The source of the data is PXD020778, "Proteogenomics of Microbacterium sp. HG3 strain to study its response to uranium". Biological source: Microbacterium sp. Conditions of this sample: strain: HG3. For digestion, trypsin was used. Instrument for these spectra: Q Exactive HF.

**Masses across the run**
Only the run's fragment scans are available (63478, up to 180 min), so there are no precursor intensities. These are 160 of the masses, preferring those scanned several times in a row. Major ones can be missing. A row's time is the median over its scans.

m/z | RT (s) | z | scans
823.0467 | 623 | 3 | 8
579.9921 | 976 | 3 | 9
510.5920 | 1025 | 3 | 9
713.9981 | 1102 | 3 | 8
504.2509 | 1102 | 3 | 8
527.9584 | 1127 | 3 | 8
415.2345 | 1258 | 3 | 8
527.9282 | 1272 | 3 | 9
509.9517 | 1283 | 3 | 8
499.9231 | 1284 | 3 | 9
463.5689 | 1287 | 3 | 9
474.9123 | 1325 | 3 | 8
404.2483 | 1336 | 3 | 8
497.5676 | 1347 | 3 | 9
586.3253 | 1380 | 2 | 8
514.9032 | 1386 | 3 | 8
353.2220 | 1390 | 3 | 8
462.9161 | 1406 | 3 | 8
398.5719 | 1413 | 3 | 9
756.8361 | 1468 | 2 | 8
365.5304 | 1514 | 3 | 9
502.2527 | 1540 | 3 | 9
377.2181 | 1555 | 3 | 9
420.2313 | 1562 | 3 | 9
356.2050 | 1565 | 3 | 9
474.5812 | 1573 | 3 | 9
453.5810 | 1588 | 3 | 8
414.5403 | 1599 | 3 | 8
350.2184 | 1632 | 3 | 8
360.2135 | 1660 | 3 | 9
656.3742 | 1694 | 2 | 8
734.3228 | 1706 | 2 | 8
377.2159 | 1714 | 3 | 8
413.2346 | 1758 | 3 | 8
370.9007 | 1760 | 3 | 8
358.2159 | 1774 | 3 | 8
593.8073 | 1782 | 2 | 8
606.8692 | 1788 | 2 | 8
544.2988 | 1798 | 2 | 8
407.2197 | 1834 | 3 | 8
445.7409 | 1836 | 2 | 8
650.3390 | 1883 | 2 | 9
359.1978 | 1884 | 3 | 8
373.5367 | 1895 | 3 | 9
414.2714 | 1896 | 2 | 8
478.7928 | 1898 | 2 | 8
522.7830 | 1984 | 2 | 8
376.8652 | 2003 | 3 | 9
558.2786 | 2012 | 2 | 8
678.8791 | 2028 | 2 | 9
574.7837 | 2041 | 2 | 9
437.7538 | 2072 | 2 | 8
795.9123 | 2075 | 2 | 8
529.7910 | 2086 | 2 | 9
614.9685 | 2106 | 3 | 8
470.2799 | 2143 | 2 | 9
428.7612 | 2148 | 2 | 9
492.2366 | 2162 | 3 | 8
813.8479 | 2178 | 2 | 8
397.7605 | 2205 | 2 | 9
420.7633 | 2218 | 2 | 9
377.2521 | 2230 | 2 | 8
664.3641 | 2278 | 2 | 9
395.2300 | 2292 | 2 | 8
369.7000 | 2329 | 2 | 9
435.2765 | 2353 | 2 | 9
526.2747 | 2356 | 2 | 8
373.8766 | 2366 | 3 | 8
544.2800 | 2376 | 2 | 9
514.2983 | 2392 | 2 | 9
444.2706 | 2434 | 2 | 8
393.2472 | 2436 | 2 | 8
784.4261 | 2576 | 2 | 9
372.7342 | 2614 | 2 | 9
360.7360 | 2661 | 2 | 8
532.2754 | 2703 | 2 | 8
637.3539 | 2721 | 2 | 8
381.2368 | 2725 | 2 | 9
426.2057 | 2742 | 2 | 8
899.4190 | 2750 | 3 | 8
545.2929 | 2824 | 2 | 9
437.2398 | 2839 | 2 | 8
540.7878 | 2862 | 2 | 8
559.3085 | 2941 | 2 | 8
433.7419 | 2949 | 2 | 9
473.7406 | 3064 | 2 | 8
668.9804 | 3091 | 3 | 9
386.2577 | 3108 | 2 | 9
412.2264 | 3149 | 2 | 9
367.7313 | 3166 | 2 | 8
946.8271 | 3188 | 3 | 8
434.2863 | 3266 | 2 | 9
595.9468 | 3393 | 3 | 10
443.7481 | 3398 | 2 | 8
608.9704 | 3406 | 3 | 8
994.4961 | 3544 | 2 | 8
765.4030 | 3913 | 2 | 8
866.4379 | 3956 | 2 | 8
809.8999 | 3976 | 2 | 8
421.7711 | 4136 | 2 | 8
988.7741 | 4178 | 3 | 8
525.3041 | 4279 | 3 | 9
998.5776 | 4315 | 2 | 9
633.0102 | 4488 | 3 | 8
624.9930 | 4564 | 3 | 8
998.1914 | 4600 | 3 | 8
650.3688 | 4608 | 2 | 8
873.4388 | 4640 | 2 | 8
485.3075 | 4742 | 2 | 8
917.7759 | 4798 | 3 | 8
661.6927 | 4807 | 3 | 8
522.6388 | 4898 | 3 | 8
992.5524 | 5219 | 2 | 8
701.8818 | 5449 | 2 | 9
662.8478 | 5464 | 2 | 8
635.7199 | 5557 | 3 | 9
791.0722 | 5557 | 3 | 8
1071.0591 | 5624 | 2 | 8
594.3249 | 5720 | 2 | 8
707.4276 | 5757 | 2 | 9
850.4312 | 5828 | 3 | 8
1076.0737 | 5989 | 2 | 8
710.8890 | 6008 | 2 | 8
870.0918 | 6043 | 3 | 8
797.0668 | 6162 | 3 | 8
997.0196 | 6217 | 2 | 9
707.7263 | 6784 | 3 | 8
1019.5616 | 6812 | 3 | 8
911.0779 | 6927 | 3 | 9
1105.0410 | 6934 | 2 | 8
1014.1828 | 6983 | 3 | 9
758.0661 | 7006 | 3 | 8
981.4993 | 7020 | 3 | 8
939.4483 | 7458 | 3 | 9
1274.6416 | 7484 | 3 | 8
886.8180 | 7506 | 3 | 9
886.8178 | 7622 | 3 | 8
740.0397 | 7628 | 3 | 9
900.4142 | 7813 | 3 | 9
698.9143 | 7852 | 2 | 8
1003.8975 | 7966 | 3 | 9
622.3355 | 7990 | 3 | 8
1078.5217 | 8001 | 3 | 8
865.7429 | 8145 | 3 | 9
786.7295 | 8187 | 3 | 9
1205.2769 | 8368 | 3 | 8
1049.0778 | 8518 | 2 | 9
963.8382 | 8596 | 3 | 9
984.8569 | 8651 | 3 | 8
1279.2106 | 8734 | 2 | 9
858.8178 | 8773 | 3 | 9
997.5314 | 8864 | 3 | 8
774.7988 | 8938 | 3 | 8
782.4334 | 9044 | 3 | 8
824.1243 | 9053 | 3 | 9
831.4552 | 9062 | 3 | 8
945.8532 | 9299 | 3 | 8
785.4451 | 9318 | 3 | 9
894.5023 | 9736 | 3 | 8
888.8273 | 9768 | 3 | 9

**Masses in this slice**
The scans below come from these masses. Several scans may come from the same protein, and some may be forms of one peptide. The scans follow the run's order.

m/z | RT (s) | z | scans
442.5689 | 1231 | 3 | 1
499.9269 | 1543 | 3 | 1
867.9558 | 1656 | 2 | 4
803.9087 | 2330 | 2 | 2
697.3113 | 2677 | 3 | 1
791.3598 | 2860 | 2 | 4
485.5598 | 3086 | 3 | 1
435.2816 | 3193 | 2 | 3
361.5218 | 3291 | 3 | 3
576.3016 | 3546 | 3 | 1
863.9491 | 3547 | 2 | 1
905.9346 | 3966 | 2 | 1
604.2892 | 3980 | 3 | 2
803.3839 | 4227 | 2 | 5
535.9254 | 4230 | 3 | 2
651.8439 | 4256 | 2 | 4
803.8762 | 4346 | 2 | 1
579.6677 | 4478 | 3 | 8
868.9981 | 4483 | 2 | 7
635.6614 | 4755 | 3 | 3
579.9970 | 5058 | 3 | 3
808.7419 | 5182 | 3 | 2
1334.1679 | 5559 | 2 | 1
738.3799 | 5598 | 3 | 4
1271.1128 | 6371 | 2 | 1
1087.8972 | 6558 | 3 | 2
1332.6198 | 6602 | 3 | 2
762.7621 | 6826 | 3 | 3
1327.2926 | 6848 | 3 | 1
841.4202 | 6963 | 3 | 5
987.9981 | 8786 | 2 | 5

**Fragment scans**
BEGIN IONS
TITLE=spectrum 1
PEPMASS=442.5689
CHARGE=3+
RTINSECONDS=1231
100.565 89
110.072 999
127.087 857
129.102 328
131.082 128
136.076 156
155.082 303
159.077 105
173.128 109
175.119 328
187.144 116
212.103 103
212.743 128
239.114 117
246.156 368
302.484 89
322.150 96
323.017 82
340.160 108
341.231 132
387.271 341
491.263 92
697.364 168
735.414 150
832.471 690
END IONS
Possible sequences:
  GPTTHPNAYLVR 0.90
Explained peaks:
imm(H)	110.072
a2	127.087
imm(Y)	136.076
b2	155.082
y1	175.119
int PN	212.103
int TH	239.114
int TTH-H2O	322.150
int TTH	340.160
y3	387.271
y6	735.414
y7	832.471

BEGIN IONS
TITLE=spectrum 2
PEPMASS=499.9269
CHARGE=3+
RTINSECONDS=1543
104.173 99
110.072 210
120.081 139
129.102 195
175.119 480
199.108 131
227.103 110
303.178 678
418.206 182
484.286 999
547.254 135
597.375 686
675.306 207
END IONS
Possible sequences:
  VRVEIPEQEDQR 0.99
Explained peaks:
b2-NH3++	120.081
y1	175.119
int PE-CO	199.108
int PE	227.103
y2	303.178
y3	418.206
b4	484.286
y4	547.254
b5	597.375
y5	675.306

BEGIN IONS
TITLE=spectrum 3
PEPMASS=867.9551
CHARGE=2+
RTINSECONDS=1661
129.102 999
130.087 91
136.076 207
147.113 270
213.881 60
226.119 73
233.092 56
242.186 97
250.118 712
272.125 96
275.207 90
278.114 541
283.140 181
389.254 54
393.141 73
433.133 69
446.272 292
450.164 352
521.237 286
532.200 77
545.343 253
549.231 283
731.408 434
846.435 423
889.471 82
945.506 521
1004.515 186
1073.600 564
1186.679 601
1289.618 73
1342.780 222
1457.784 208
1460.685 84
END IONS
Possible sequences:
  NYDGVLKVDGEVGNKK 0.99
Explained peaks:
y1-H2O	129.102
y1-NH3	130.087
imm(Y)	136.076
y1	147.113
int LK	242.186
a2	250.118
int DGV	272.125
y2	275.207
b2	278.114
y3	389.254
b3	393.141
b4-NH3	433.133
y4	446.272
b4	450.164
a5	521.237
b5-NH3	532.200
y5	545.343
b5	549.231
y7	731.408
y8	846.435
b8	889.471
y9	945.506
b9	1004.515
y10	1073.600
y11	1186.679
y13	1342.780
y14	1457.784
b14	1460.685

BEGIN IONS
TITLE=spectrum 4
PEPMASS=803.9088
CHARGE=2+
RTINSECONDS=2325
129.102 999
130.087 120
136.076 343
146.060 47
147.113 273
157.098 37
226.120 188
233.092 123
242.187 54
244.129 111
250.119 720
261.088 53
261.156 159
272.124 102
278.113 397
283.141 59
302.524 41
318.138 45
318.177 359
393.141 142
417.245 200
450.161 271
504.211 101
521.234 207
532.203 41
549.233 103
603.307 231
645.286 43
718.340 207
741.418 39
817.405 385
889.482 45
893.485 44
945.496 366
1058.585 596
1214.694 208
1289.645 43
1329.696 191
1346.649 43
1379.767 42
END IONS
Relative to scan 3, this peptide measures about 128.09 Da lighter. The peaks in common include scan 3's b2, b3, b4, b5, b8 and y1. Shifted by that mass: that scan's y3 to 261.156 (y2 here), y4 to 318.177 (y3 here), y5 to 417.245 (y4 here), y7 to 603.307 (y6 here), y8 to 718.340 (y7 here).
Possible sequences:
  NYDGVLKVDGEVGNK 0.99
Explained peaks:
y1-H2O	129.102
y1-NH3	130.087
imm(Y)	136.076
y1	147.113
int GV	157.098
int LK	242.187
y2-NH3	244.129
a2	250.119
b2-NH3	261.088
y2	261.156
int DGV	272.124
b2	278.113
y3	318.177
b3	393.141
y4	417.245
b4	450.161
a5	521.234
b5-NH3	532.203
b5	549.233
y6	603.307
b6-NH3	645.286
y7	718.340
y8	817.405
b8	889.482
y9	945.496
y10	1058.585
y12	1214.694
b12	1289.645
y13	1329.696
b13	1346.649

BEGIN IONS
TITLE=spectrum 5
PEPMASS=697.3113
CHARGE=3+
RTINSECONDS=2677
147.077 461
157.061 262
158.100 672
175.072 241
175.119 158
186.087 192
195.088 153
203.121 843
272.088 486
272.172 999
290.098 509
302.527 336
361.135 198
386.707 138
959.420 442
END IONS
Possible sequences:
  SSDAYTLAGHQGGEEWEPR 0.90
Explained peaks:
a2	147.077
b2-H2O	157.061
b2	175.072
y1	175.119
int QG	186.087
int GH	195.088
b3-H2O	272.088
y2	272.172
b3	290.098
b4	361.135
y8	959.420

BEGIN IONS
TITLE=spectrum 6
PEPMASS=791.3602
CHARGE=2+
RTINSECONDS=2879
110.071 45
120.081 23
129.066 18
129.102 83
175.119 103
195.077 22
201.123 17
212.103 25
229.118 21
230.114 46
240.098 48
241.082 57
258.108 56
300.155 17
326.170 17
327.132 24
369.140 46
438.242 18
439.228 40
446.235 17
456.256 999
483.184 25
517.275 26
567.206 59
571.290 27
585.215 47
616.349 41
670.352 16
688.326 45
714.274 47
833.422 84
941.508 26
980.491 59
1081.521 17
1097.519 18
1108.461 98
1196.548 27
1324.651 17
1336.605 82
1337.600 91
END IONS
Possible sequences:
  QEQDTFYVDPPSR 0.99
Explained peaks:
imm(F)	120.081
y1	175.119
a2	230.114
b2-H2O	240.098
b2-NH3	241.082
b2	258.108
b3-NH3	369.140
y4-H2O	438.242
y4-NH3	439.228
y4	456.256
b4-H2O	483.184
y5	571.290
b5-NH3	585.215
y6	670.352
y7	833.422
y8	980.491
y9	1081.521
b9-H2O	1108.461
y10	1196.548

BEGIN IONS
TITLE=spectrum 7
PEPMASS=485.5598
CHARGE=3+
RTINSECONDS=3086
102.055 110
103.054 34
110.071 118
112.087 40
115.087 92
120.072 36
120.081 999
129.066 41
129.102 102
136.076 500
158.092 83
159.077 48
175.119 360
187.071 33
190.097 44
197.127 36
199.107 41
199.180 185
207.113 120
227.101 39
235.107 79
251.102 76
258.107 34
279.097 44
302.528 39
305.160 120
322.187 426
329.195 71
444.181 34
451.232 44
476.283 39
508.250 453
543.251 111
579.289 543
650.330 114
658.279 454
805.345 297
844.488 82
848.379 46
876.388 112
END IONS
Possible sequences:
  DGDRVDFAAGEFR 0.99
Explained peaks:
imm(E)	102.055
imm(R-NH3)	112.087
imm(F)	120.081
int AG	129.066
y1-NH3	158.092
int GE-CO	159.077
y1	175.119
int GE	187.071
int AGE	258.107
y2-NH3	305.160
y2	322.187
b4	444.181
y3	451.232
y4	508.250
b5	543.251
y5	579.289
y6	650.330
b6	658.279
b7	805.345
b8	876.388

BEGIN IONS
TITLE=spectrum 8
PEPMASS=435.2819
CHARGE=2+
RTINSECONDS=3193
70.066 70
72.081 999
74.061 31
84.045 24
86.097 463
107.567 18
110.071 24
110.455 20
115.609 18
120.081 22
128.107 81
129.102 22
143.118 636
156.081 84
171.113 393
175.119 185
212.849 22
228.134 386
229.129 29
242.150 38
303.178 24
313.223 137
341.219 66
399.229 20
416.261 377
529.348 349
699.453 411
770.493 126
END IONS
Possible sequences:
  VAGLIGLAR 0.99
Explained peaks:
imm(V)	72.081
imm(L/I)	86.097
a2	143.118
b2	171.113
y1	175.119
b3	228.134
y2-NH3	229.129
int AGL	242.150
a4	313.223
b4	341.219
y4-NH3	399.229
y4	416.261
y5	529.348
y7	699.453
y8	770.493

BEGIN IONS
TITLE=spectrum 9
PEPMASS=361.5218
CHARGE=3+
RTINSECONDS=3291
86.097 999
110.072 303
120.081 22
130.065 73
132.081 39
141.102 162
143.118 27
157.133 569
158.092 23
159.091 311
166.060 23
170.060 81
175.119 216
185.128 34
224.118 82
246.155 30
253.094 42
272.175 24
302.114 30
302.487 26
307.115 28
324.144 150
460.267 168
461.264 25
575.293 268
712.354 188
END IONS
Possible sequences:
  ALWHDWVR 0.99
Explained peaks:
imm(L/I)	86.097
imm(H)	110.072
a2	157.133
y1-NH3	158.092
imm(W)	159.091
y1	175.119
b2	185.128
int HD	253.094
int DW	302.114
int WH	324.144
y3	460.267
y4	575.293
y5	712.354

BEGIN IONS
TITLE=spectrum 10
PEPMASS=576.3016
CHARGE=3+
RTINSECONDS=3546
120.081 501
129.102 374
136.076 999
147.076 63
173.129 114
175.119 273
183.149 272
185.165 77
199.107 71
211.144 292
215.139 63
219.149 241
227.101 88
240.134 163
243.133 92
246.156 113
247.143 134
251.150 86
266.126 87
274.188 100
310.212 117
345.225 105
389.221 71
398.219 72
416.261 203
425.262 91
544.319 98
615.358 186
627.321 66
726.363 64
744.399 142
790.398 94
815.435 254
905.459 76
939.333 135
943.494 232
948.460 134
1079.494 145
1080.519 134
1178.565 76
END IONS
Possible sequences:
  GSLEFLHQAEAQAAVR 0.99
Explained peaks:
imm(F)	120.081
y1	175.119
b3-H2O	240.134
y2	274.188
y3	345.225
int FLH	398.219
y4	416.261
y5	544.319
y6	615.358
y7	744.399
y8	815.435
y9	943.494

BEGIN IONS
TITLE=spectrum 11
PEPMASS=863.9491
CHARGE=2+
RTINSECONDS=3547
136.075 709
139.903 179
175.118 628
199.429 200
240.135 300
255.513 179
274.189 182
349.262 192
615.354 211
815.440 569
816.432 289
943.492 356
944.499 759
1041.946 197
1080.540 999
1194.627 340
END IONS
Same neutral mass as scan 10, in a different charge state and at about the same time. The peaks in common include that scan's y1, y2, y6, y8 and y9.
Possible sequences:
  GSLEFLHQAEAQAAVR 0.90
Explained peaks:
y1	175.118
b3-H2O	240.135
y2	274.189
y6	615.354
y8	815.440
y9	943.492
y10	1080.540

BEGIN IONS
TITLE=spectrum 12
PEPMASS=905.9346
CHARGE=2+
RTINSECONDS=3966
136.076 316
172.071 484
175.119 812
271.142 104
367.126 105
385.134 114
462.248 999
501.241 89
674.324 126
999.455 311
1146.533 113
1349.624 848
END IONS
Possible sequences:
  GNVETFFGERPDTWR 0.90
Explained peaks:
b2	172.071
y1	175.119
b3	271.142
y3	462.248
y5	674.324
y8-NH3	999.455
y9-NH3	1146.533
b12	1349.624

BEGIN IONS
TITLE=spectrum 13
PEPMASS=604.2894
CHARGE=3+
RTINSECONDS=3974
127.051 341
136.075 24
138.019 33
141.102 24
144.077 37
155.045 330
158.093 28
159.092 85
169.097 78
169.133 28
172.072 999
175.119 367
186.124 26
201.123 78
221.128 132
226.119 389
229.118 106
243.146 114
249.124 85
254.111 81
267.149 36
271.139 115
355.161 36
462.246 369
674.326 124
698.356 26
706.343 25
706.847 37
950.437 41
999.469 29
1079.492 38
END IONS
Same neutral mass as scan 12, at another charge and at about the same time. The peaks in common include that scan's b2, b3, y1, y3 and y5.
Possible sequences:
  GNVETFFGERPDTWR 0.90
Explained peaks:
a2	144.077
b2-NH3	155.045
y1-NH3	158.093
imm(W)	159.092
b2	172.072
y1	175.119
int VE-CO	201.123
int TF-CO	221.128
int VE	229.118
a3	243.146
int TF	249.124
b3-NH3	254.111
b3	271.139
y3	462.246
y5	674.326
y11++	706.343
y11++ isotope	706.847
y8-NH3	999.469

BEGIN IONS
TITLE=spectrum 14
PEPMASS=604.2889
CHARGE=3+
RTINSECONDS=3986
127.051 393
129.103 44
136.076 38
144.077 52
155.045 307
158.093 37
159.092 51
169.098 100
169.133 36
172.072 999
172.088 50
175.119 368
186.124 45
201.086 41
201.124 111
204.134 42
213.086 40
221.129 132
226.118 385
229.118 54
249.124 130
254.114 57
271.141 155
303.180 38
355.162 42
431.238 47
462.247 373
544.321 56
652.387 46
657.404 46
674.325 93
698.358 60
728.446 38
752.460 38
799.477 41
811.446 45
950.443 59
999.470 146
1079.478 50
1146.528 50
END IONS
The same precursor as scan 13 and at about the same time. Shared peaks include that scan's b2, b3, y1, y3 and y5.
Possible sequences:
  GNVETFFGERPDTWR 0.90
Explained peaks:
a2	144.077
b2-NH3	155.045
y1-NH3	158.093
imm(W)	159.092
b2	172.072
y1	175.119
int VE-CO	201.124
int PD	213.086
int TF-CO	221.129
int VE	229.118
int TF	249.124
b3-NH3	254.114
b3	271.141
y3	462.247
y5	674.325
y8-NH3	999.470
y9-NH3	1146.528

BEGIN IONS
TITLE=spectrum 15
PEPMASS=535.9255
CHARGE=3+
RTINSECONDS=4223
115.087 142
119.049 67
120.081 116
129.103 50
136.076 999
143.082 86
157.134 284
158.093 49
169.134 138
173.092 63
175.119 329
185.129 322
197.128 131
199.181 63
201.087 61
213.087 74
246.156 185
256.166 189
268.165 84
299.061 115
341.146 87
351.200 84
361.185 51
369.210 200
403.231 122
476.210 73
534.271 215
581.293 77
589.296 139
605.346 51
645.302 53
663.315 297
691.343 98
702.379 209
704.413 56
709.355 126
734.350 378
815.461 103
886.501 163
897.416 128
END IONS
Possible sequences:
  PVATPDQYAEMLDR 0.99
Explained peaks:
imm(Y)	136.076
y1-NH3	158.093
a2	169.134
int AT	173.092
y1	175.119
b2	197.128
int AE	201.087
int PD	213.087
b3	268.165
int PDQ	341.146
b4-H2O	351.200
b4	369.210
y3	403.231
y4	534.271
b6	581.293
y5-H2O	645.302
y5	663.315
b7-H2O	691.343
b7	709.355
y6	734.350
y7	897.416

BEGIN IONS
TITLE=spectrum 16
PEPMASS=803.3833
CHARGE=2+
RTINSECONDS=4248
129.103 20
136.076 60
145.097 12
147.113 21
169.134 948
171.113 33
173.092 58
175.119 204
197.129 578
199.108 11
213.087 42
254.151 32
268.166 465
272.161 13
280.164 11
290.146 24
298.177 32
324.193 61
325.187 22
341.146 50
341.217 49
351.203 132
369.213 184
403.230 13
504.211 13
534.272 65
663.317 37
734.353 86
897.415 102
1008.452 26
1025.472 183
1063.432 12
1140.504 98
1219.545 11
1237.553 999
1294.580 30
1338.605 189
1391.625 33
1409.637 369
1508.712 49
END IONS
The same neutral mass as scan 15, in a different charge state and at about the same time. Recurring here: scan 15's b3, b4, y1, y3, y4, y5, y6 and y7.
Possible sequences:
  PVATPDQYAEMLDR 0.99
Explained peaks:
imm(Y)	136.076
int AT-CO	145.097
a2	169.134
int VA	171.113
int AT	173.092
y1	175.119
b2	197.129
int TP	199.108
int PD	213.087
int VAT-H2O	254.151
b3	268.166
int VAT	272.161
y2	290.146
int PDQ	341.146
a4	341.217
b4-H2O	351.203
b4	369.213
y3	403.230
int PDQY	504.211
y4	534.272
y5	663.317
y6	734.353
y7	897.415
y8-NH3	1008.452
y8	1025.472
y9	1140.504
y10-H2O	1219.545
y10	1237.553
y11	1338.605
y12-H2O	1391.625
y12	1409.637
y13	1508.712

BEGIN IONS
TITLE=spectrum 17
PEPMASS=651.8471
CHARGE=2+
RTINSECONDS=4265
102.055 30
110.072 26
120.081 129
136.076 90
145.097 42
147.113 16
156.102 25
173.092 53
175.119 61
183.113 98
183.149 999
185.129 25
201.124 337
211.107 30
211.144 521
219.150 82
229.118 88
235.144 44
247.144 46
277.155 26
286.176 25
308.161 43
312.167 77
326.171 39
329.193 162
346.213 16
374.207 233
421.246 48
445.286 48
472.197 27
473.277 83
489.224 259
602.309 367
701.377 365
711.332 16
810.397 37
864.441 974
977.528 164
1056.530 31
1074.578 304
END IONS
Possible sequences:
  EVPIYVLC(cam)PGR 0.95
Explained peaks:
a1	102.055
imm(Y)	136.076
y1	175.119
int PI-CO	183.149
a2	201.124
b2-H2O	211.107
int PI	211.144
b2	229.118
int IY	277.155
b3-H2O	308.161
y3-NH3	312.167
b3	326.171
y3	329.193
int PIY	374.207
b4-H2O	421.246
y4-NH3	472.197
int VPIY	473.277
y4	489.224
y7	864.441
y8	977.528
y9	1074.578

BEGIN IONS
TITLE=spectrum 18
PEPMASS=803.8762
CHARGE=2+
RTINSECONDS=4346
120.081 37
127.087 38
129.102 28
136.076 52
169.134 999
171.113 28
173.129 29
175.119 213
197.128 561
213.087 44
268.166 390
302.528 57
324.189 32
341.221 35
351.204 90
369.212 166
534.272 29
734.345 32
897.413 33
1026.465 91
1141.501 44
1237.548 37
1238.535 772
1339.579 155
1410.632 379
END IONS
Relative to scan 15, the neutral mass is about 0.98 Da heavier. Shared peaks include scan 15's b2, b3, b4, y1, y4, y6 and y7.
Possible sequences:
  PVATPDQ(deam)YAEMLDR 0.99
Explained peaks:
imm(Y)	136.076
a2	169.134
int VA	171.113
y1	175.119
b2	197.128
int PD	213.087
b3	268.166
b4-H2O	351.204
b4	369.212
y4	534.272
y6	734.345
y7	897.413
y8	1026.465
y10	1238.535
y11	1339.579
y12	1410.632

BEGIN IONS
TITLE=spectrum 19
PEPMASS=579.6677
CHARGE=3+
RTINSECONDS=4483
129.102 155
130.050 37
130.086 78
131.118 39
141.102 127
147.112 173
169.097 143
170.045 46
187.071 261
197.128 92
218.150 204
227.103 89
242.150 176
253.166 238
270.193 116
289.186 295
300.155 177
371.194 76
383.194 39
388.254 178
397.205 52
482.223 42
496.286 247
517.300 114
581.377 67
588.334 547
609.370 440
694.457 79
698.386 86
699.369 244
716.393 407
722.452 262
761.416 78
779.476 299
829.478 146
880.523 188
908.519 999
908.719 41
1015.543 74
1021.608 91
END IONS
Possible sequences:
  LRPELLGEIQAEVAAK 0.99
Explained peaks:
y1-H2O	129.102
y1-NH3	130.086
y1	147.112
int GE	187.071
y2	218.150
int PE	227.103
int IQ	242.150
b2-NH3	253.166
b2	270.193
y3	289.186
int LGE	300.155
int EIQ	371.194
y4	388.254
b4	496.286
y5	517.300
a5	581.377
y6	588.334
b5	609.370
a6	694.457
y7-H2O	698.386
y7-NH3	699.369
y7	716.393
b6	722.452
b7	779.476
y8	829.478
a8	880.523
b8	908.519
y10	1015.543
b9	1021.608

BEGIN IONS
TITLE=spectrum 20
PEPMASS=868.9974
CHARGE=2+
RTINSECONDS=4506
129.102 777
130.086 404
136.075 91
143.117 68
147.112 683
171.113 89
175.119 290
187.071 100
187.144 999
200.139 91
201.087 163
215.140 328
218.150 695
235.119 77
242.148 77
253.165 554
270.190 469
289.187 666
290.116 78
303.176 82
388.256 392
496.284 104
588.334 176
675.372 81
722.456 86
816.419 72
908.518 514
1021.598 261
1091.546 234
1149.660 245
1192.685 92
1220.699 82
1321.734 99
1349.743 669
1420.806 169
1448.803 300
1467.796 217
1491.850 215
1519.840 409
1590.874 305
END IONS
Same neutral mass as scan 19, at another charge and at about the same time. Recurring here: scan 19's b6, b8, b9, y1, y2, y3, y4 and y6.
Possible sequences:
  LRPELLGEIQAEVAAK 0.99
Explained peaks:
y1-H2O	129.102
y1-NH3	130.086
int LG-CO	143.117
y1	147.112
int LG	171.113
int GE	187.071
y2-H2O	200.139
int AE	201.087
y2	218.150
int IQ	242.148
b2-NH3	253.165
b2	270.190
y3	289.187
y4	388.256
b4	496.284
y6	588.334
b12++	675.372
b6	722.456
b8	908.518
b9	1021.598
b10	1149.660
b11	1220.699
b12	1349.743
a13	1420.806
b13	1448.803
y14	1467.796
a14	1491.850
b14	1519.840
b15	1590.874

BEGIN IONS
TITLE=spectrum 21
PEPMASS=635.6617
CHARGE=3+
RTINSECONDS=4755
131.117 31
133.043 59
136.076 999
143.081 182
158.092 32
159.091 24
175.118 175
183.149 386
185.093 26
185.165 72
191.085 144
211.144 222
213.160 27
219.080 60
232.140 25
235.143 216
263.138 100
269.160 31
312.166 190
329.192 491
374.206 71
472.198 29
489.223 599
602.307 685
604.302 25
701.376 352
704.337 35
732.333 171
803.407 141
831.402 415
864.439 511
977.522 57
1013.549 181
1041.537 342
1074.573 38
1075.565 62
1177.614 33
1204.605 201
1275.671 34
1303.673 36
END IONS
Against scan 17, this peptide measures about 602.28 Da heavier. The peaks in common include scan 17's y1, y3, y4, y7, y8 and y9. Shifted by that mass: scan 17's b2 to 831.402 (b7 here).
Possible sequences:
  SMLDREVPIYVLC(cam)PGR 0.99
Explained peaks:
imm(C(cam))	133.043
imm(Y)	136.076
y1-NH3	158.092
y1	175.118
int PI-CO	183.149
int VL-CO	185.165
a2	191.085
int PI	211.144
int VL	213.160
b2	219.080
y2	232.140
int YV-CO	235.143
int YV	263.138
y3-NH3	312.166
y3	329.192
int PIY	374.206
y4-NH3	472.198
y4	489.223
y5	602.307
y6	701.376
a6	704.337
b6	732.333
a7	803.407
b7	831.402
y7	864.439
y8	977.522
a9	1013.549
b9	1041.537
y9	1074.573
b10	1204.605
a11	1275.671
b11	1303.673

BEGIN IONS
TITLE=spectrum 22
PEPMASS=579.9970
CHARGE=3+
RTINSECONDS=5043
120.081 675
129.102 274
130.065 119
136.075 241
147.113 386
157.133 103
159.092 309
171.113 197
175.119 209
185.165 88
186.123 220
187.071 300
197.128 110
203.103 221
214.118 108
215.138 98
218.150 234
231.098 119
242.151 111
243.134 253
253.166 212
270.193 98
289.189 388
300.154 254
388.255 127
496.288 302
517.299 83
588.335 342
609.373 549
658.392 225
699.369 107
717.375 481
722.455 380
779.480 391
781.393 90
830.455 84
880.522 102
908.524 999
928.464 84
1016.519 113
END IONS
Compared with scan 19, the neutral mass is about 0.99 Da heavier. Shared peaks include scan 19's b7, b8, y1, y2, y3, y4, y5 and y6. Moved by the same mass: scan 19's y7 to 717.375, y8 to 830.455, y10 to 1016.519.
Possible sequences:
  LRPELLGEIQ(deam)AEVAAK 0.99
Explained peaks:
y1-H2O	129.102
y1	147.113
int LG	171.113
b3-H2O++	175.119
int GE	187.071
int EL-CO	215.138
y2	218.150
int VAA	242.151
int EL	243.134
b2-NH3	253.166
b2	270.193
y3	289.189
int LGE	300.154
y4	388.255
b4	496.288
y5	517.299
y6	588.335
b5	609.373
y7-H2O	699.369
y7	717.375
b6	722.455
b7	779.480
y8	830.455
a8	880.522
b8	908.524
y10	1016.519

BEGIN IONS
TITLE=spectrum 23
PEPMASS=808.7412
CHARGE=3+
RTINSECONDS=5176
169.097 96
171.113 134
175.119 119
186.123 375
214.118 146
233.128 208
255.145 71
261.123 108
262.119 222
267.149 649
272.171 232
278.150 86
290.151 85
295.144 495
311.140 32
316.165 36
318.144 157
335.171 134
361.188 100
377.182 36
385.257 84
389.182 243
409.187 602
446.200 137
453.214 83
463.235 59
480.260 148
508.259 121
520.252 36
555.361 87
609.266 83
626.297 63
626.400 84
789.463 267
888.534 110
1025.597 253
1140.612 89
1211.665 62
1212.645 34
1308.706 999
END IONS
Possible sequences:
  FFNVYGPYQPADHVYAAVIPR 0.99
Explained peaks:
int PA	169.097
int AV	171.113
y1	175.119
int NV-CO	186.123
int NV	214.118
int PY-CO	233.128
y2-NH3	255.145
int PY	261.123
int FN	262.119
a2	267.149
y2	272.171
b2	295.144
int YGP	318.144
int FNV	361.188
int NVY	377.182
y3	385.257
int PYQ	389.182
b3	409.187
int GPYQ	446.200
a4	480.260
b4	508.259
int PADHV	520.252
y5	555.361
y6	626.400
y7	789.463
y8	888.534
y9	1025.597
y10	1140.612
y11	1211.665
y12	1308.706

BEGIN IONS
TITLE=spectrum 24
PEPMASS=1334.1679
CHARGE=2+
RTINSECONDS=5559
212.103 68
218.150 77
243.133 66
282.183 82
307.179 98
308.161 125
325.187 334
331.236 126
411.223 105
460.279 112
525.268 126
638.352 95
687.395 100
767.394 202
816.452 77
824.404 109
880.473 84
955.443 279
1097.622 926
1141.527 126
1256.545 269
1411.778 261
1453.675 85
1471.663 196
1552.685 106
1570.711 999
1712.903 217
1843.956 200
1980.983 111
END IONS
Possible sequences:
  NPIFQSHMWDGSAVPLAENIEIAK 0.99
Explained peaks:
b2	212.103
y2	218.150
int IE	243.133
int PLA	282.183
b3-H2O	307.179
b3-NH3	308.161
b3	325.187
y3	331.236
int PLAE	411.223
y4	460.279
int PLAEN	525.268
int PLAENI	638.352
y6	687.395
y7	816.452
b7	824.404
b8	955.443
y10	1097.622
b9	1141.527
b10	1256.545
y14	1411.778
b13	1471.663
b14-H2O	1552.685
b14	1570.711
y16	1712.903
y18	1980.983

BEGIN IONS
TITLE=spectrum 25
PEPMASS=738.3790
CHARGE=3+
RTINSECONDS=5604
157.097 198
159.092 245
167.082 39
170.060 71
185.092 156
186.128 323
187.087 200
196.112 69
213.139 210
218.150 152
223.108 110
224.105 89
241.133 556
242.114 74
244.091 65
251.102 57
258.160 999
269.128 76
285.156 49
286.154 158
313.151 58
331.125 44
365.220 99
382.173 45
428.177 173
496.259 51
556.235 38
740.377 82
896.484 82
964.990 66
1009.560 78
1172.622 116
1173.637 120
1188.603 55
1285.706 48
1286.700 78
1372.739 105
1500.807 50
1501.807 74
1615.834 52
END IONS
Possible sequences:
  WVPSGADQSLYLRPFMFAK 0.99
Explained peaks:
int PS-CO	157.097
imm(W)	159.092
int PS-H2O	167.082
int PS	185.092
y2	218.150
int PSG-H2O	224.105
int PSG	242.114
int DQ	244.091
a2	258.160
b2	286.154
int PSGA	313.151
int DQS	331.125
y3	365.220
int PSGAD	428.177
y4	496.259
int PSGADQ	556.235
y6	740.377
y7	896.484
y8	1009.560
y9	1172.622
y10	1285.706
y11	1372.739
y12	1500.807
y12 isotope	1501.807
y13	1615.834

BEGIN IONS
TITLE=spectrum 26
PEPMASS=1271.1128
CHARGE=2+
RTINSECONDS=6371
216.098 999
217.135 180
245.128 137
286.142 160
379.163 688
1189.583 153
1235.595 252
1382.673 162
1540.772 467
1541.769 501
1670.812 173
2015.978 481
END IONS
Possible sequences:
  TNYFPFTEPSAELDLWHPTFK as its M+1 isotope 0.60
  none of these 0.40
Explained peaks:
b2	216.098
int FP-CO	217.135
int FP	245.128
b3	379.163
y13	1540.772
y13 isotope	1541.769

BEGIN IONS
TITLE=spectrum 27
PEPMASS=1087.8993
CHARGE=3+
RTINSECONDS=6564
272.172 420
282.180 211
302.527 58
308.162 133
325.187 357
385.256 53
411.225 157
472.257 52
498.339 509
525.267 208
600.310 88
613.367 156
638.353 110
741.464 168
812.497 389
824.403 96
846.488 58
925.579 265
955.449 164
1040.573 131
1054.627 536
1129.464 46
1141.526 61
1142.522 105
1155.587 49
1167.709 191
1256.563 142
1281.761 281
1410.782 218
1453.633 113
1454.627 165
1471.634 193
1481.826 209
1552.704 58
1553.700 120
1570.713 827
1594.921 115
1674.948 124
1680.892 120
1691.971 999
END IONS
Relative to scan 24, this peptide measures about 594.35 Da heavier. The peaks in common include that scan's b3, b7, b8, b9, b10, b13 and b14. Moved by the same mass: scan 24's y2 to 812.497 (y7 here), y3 to 925.579 (y8 here), y4 to 1054.627 (y9 here), y6 to 1281.761 (y11 here), y7 to 1410.782 (y12 here).
Possible sequences:
  NPIFQSHMWDGSAVPLAENIEIAKDLLPR 0.99
Explained peaks:
y2	272.172
int PLA	282.180
b3-NH3	308.162
b3	325.187
y3	385.256
int PLAE	411.225
b4	472.257
y4	498.339
int PLAEN	525.267
b5	600.310
y5	613.367
int PLAENI	638.353
y6	741.464
y7	812.497
b7	824.403
y15++	846.488
y8	925.579
b8	955.449
y9	1054.627
b9	1141.526
y10	1167.709
b10	1256.563
y11	1281.761
y12	1410.782
b13-H2O	1453.633
b13-NH3	1454.627
b13	1471.634
y13	1481.826
b14-H2O	1552.704
b14-NH3	1553.700
b14	1570.713
y14	1594.921
y15-NH3	1674.948
y15	1691.971

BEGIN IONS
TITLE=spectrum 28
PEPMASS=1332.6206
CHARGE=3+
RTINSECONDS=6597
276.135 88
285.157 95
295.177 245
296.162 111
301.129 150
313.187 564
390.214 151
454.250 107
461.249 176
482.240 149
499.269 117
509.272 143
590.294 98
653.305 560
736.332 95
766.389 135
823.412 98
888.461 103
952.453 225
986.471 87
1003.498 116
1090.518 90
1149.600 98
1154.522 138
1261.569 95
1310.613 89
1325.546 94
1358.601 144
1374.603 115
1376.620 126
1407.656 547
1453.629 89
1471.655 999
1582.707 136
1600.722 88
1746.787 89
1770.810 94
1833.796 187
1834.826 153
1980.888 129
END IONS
Possible sequences:
  QIAWNGLGYEEDPAGSLTLFSFQPGYSDSM(ox)KEAGWK 0.90
Explained peaks:
int FQ	276.135
int NGL	285.157
b3-H2O	295.177
b3-NH3	296.162
int WN	301.129
b3	313.187
y3	390.214
y4	461.249
b4-NH3	482.240
b4	499.269
y5	590.294
b6-NH3	653.305
y13++	736.332
b7-NH3	766.389
b8-NH3	823.412
y8-CH4SO	888.461
y8	952.453
b9-NH3	986.471
b9	1003.498
y10-CH4SO	1090.518
y10	1154.522
b11	1261.569
y24++	1310.613
b12-H2O	1358.601
y12	1374.603
b12	1376.620
y13-CH4SO	1407.656
y13-H2O	1453.629
y13	1471.655
y14-NH3	1582.707
y15	1746.787
y16	1833.796
y17	1980.888

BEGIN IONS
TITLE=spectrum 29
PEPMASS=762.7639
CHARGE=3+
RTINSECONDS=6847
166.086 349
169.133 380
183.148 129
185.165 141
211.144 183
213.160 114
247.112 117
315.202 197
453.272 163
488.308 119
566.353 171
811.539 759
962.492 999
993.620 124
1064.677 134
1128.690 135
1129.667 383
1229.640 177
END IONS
Possible sequences:
  LVGFHFFNPVAVM(ox)PLIEIVK 0.90
Explained peaks:
int PL-CO	183.148
a2	185.165
int PL	211.144
b2	213.160
int VM(ox)	247.112
int PLIE	453.272
y4	488.308
int PLIEI	566.353
y7	811.539
b8	962.492
y10-CH4SO	1064.677
y10	1128.690
b11	1229.640

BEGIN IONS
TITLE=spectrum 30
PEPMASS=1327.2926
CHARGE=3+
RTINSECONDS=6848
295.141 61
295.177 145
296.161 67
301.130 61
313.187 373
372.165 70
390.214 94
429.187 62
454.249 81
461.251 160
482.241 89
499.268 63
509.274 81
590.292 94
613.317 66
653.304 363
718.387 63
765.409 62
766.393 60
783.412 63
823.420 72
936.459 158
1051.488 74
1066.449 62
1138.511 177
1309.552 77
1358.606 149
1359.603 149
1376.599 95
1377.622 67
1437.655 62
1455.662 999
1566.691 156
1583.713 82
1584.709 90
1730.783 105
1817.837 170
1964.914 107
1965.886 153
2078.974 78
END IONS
Against scan 28, this peptide measures about 15.98 Da lighter. Recurring here: scan 28's b3, b4, b12, y3, y4 and y5. Moved by the same mass: scan 28's y8 to 936.459, y12 to 1358.606, y13 to 1455.662, y15 to 1730.783, y16 to 1817.837.
Possible sequences:
  QIAWNGLGYEEDPAGSLTLFSFQPGYSDSMKEAGWK 0.99
Explained peaks:
b3-H2O	295.177
b3-NH3	296.161
int WN	301.130
b3	313.187
int AWN	372.165
y3	390.214
int AWNG	429.187
y4	461.251
b4-NH3	482.241
b4	499.268
y5	590.292
b5	613.317
b6-NH3	653.304
y6	718.387
b7-H2O	765.409
b7-NH3	766.393
b7	783.412
b8-NH3	823.420
y8	936.459
y9	1051.488
y10	1138.511
y12	1358.606
b12-NH3	1359.603
b12	1376.599
y13-H2O	1437.655
y13	1455.662
y14-NH3	1566.691
y14	1583.713
b15-NH3	1584.709
y15	1730.783
y16	1817.837
y17	1964.914

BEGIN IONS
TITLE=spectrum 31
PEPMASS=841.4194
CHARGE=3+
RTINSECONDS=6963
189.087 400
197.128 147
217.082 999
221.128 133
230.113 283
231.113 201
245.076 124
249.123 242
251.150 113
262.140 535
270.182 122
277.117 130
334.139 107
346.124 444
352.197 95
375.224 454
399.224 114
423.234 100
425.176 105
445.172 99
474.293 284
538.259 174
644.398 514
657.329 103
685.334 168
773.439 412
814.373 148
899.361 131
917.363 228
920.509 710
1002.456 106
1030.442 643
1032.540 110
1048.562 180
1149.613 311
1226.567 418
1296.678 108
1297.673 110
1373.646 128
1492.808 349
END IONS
Possible sequences:
  TDEFDATHLPVFTQFEGLVIDK 0.99
Explained peaks:
a2	189.087
int PV	197.128
b2	217.082
int FT-CO	221.128
int TQ	230.113
int FT-H2O	231.113
int DE	245.076
int FT	249.123
int HL	251.150
y2	262.140
int GLV	270.182
int EF	277.117
int FDA	334.139
b3	346.124
int THL	352.197
y3	375.224
int EGLV	399.224
int ATHL	423.234
int DATH	425.176
y4	474.293
y6	644.398
y7	773.439
b8-H2O	899.361
b8	917.363
y8	920.509
a9	1002.456
b9	1030.442
y9	1048.562
y10	1149.613
b11	1226.567
y11	1296.678
y11 isotope	1297.673
b12	1373.646
y13	1492.808

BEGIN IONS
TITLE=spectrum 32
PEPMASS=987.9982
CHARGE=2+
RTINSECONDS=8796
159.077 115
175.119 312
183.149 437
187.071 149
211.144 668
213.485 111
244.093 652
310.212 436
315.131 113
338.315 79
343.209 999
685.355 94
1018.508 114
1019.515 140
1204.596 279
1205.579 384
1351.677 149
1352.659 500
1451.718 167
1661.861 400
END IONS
Possible sequences:
  DAGAPLVFWFWGGIDPAR 0.99
Explained peaks:
a2	159.077
y1	175.119
int PL-CO	183.149
b2	187.071
int PL	211.144
b3	244.093
int PLV	310.212
b4	315.131
y3	343.209
y7	685.355
y9	1018.508
y9 isotope	1019.515
y10	1204.596
y11	1351.677

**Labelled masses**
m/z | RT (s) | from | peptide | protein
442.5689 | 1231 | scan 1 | GPTTHPNAYLVR | -
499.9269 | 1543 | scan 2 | VRVEIPEQEDQR | -
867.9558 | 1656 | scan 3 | NYDGVLKVDGEVGNKK | fba
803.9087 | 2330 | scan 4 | NYDGVLKVDGEVGNK | fba
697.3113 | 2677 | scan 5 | SSDAYTLAGHQGGEEWEPR | -
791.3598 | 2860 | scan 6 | QEQDTFYVDPPSR | pheS
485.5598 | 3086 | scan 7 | DGDRVDFAAGEFR | -
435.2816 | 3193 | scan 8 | VAGLIGLAR | Lrp/AsnC family transcriptional regulator (A0ACD4B146)
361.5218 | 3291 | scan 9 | ALWHDWVR | -
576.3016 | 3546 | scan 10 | GSLEFLHQAEAQAAVR | -
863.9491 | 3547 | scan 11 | GSLEFLHQAEAQAAVR | -
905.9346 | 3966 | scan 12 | GNVETFFGERPDTWR | -
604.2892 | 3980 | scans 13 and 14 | GNVETFFGERPDTWR | -
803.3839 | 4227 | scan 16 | PVATPDQYAEMLDR | fba
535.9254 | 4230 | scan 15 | PVATPDQYAEMLDR | fba
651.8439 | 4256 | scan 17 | EVPIYVLC(cam)PGR | pheS
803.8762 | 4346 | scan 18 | PVATPDQ(deam)YAEMLDR | fba
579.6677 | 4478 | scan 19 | LRPELLGEIQAEVAAK | fba
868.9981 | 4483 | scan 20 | LRPELLGEIQAEVAAK | fba
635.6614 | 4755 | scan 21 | SMLDREVPIYVLC(cam)PGR | pheS
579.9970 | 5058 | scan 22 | LRPELLGEIQ(deam)AEVAAK | fba
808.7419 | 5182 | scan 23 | FFNVYGPYQPADHVYAAVIPR | -
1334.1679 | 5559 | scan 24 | NPIFQSHMWDGSAVPLAENIEIAK | fba
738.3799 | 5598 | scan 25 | WVPSGADQSLYLRPFMFAK | -
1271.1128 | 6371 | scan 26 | TNYFPFTEPSAELDLWHPTFK as its M+1 isotope (uncertain) | pheS, if the peptide is right
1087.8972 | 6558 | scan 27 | NPIFQSHMWDGSAVPLAENIEIAKDLLPR | fba
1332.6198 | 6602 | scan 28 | QIAWNGLGYEEDPAGSLTLFSFQPGYSDSM(ox)KEAGWK | -
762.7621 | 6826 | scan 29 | LVGFHFFNPVAVM(ox)PLIEIVK | 3-hydroxyacyl-CoA dehydrogenase (A0A4Y4B9V7)
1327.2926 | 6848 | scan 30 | QIAWNGLGYEEDPAGSLTLFSFQPGYSDSMKEAGWK | -
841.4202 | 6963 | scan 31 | TDEFDATHLPVFTQFEGLVIDK | pheS
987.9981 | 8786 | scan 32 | DAGAPLVFWFWGGIDPAR | -

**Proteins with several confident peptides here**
- Scans 3, 4, 15, 16, 18, 19, 20, 22, 24 and 27: 6 peptides of Fructose-bisphosphate aldolase (fba, A0A4Y4B516, Microbacterium maritypicum). These scans cover residues 2-15, 122-150, 223-238 and 293-308 of its 342 residues.
- Scans 6, 17, 21 and 31: 4 peptides of Phenylalanine--tRNA ligase alpha subunit (pheS, A0A4Y4B6A5, Microbacterium maritypicum). These scans cover residues 169-181, 196-211 and 215-236 of its 354 residues. Scan 26 may belong here too.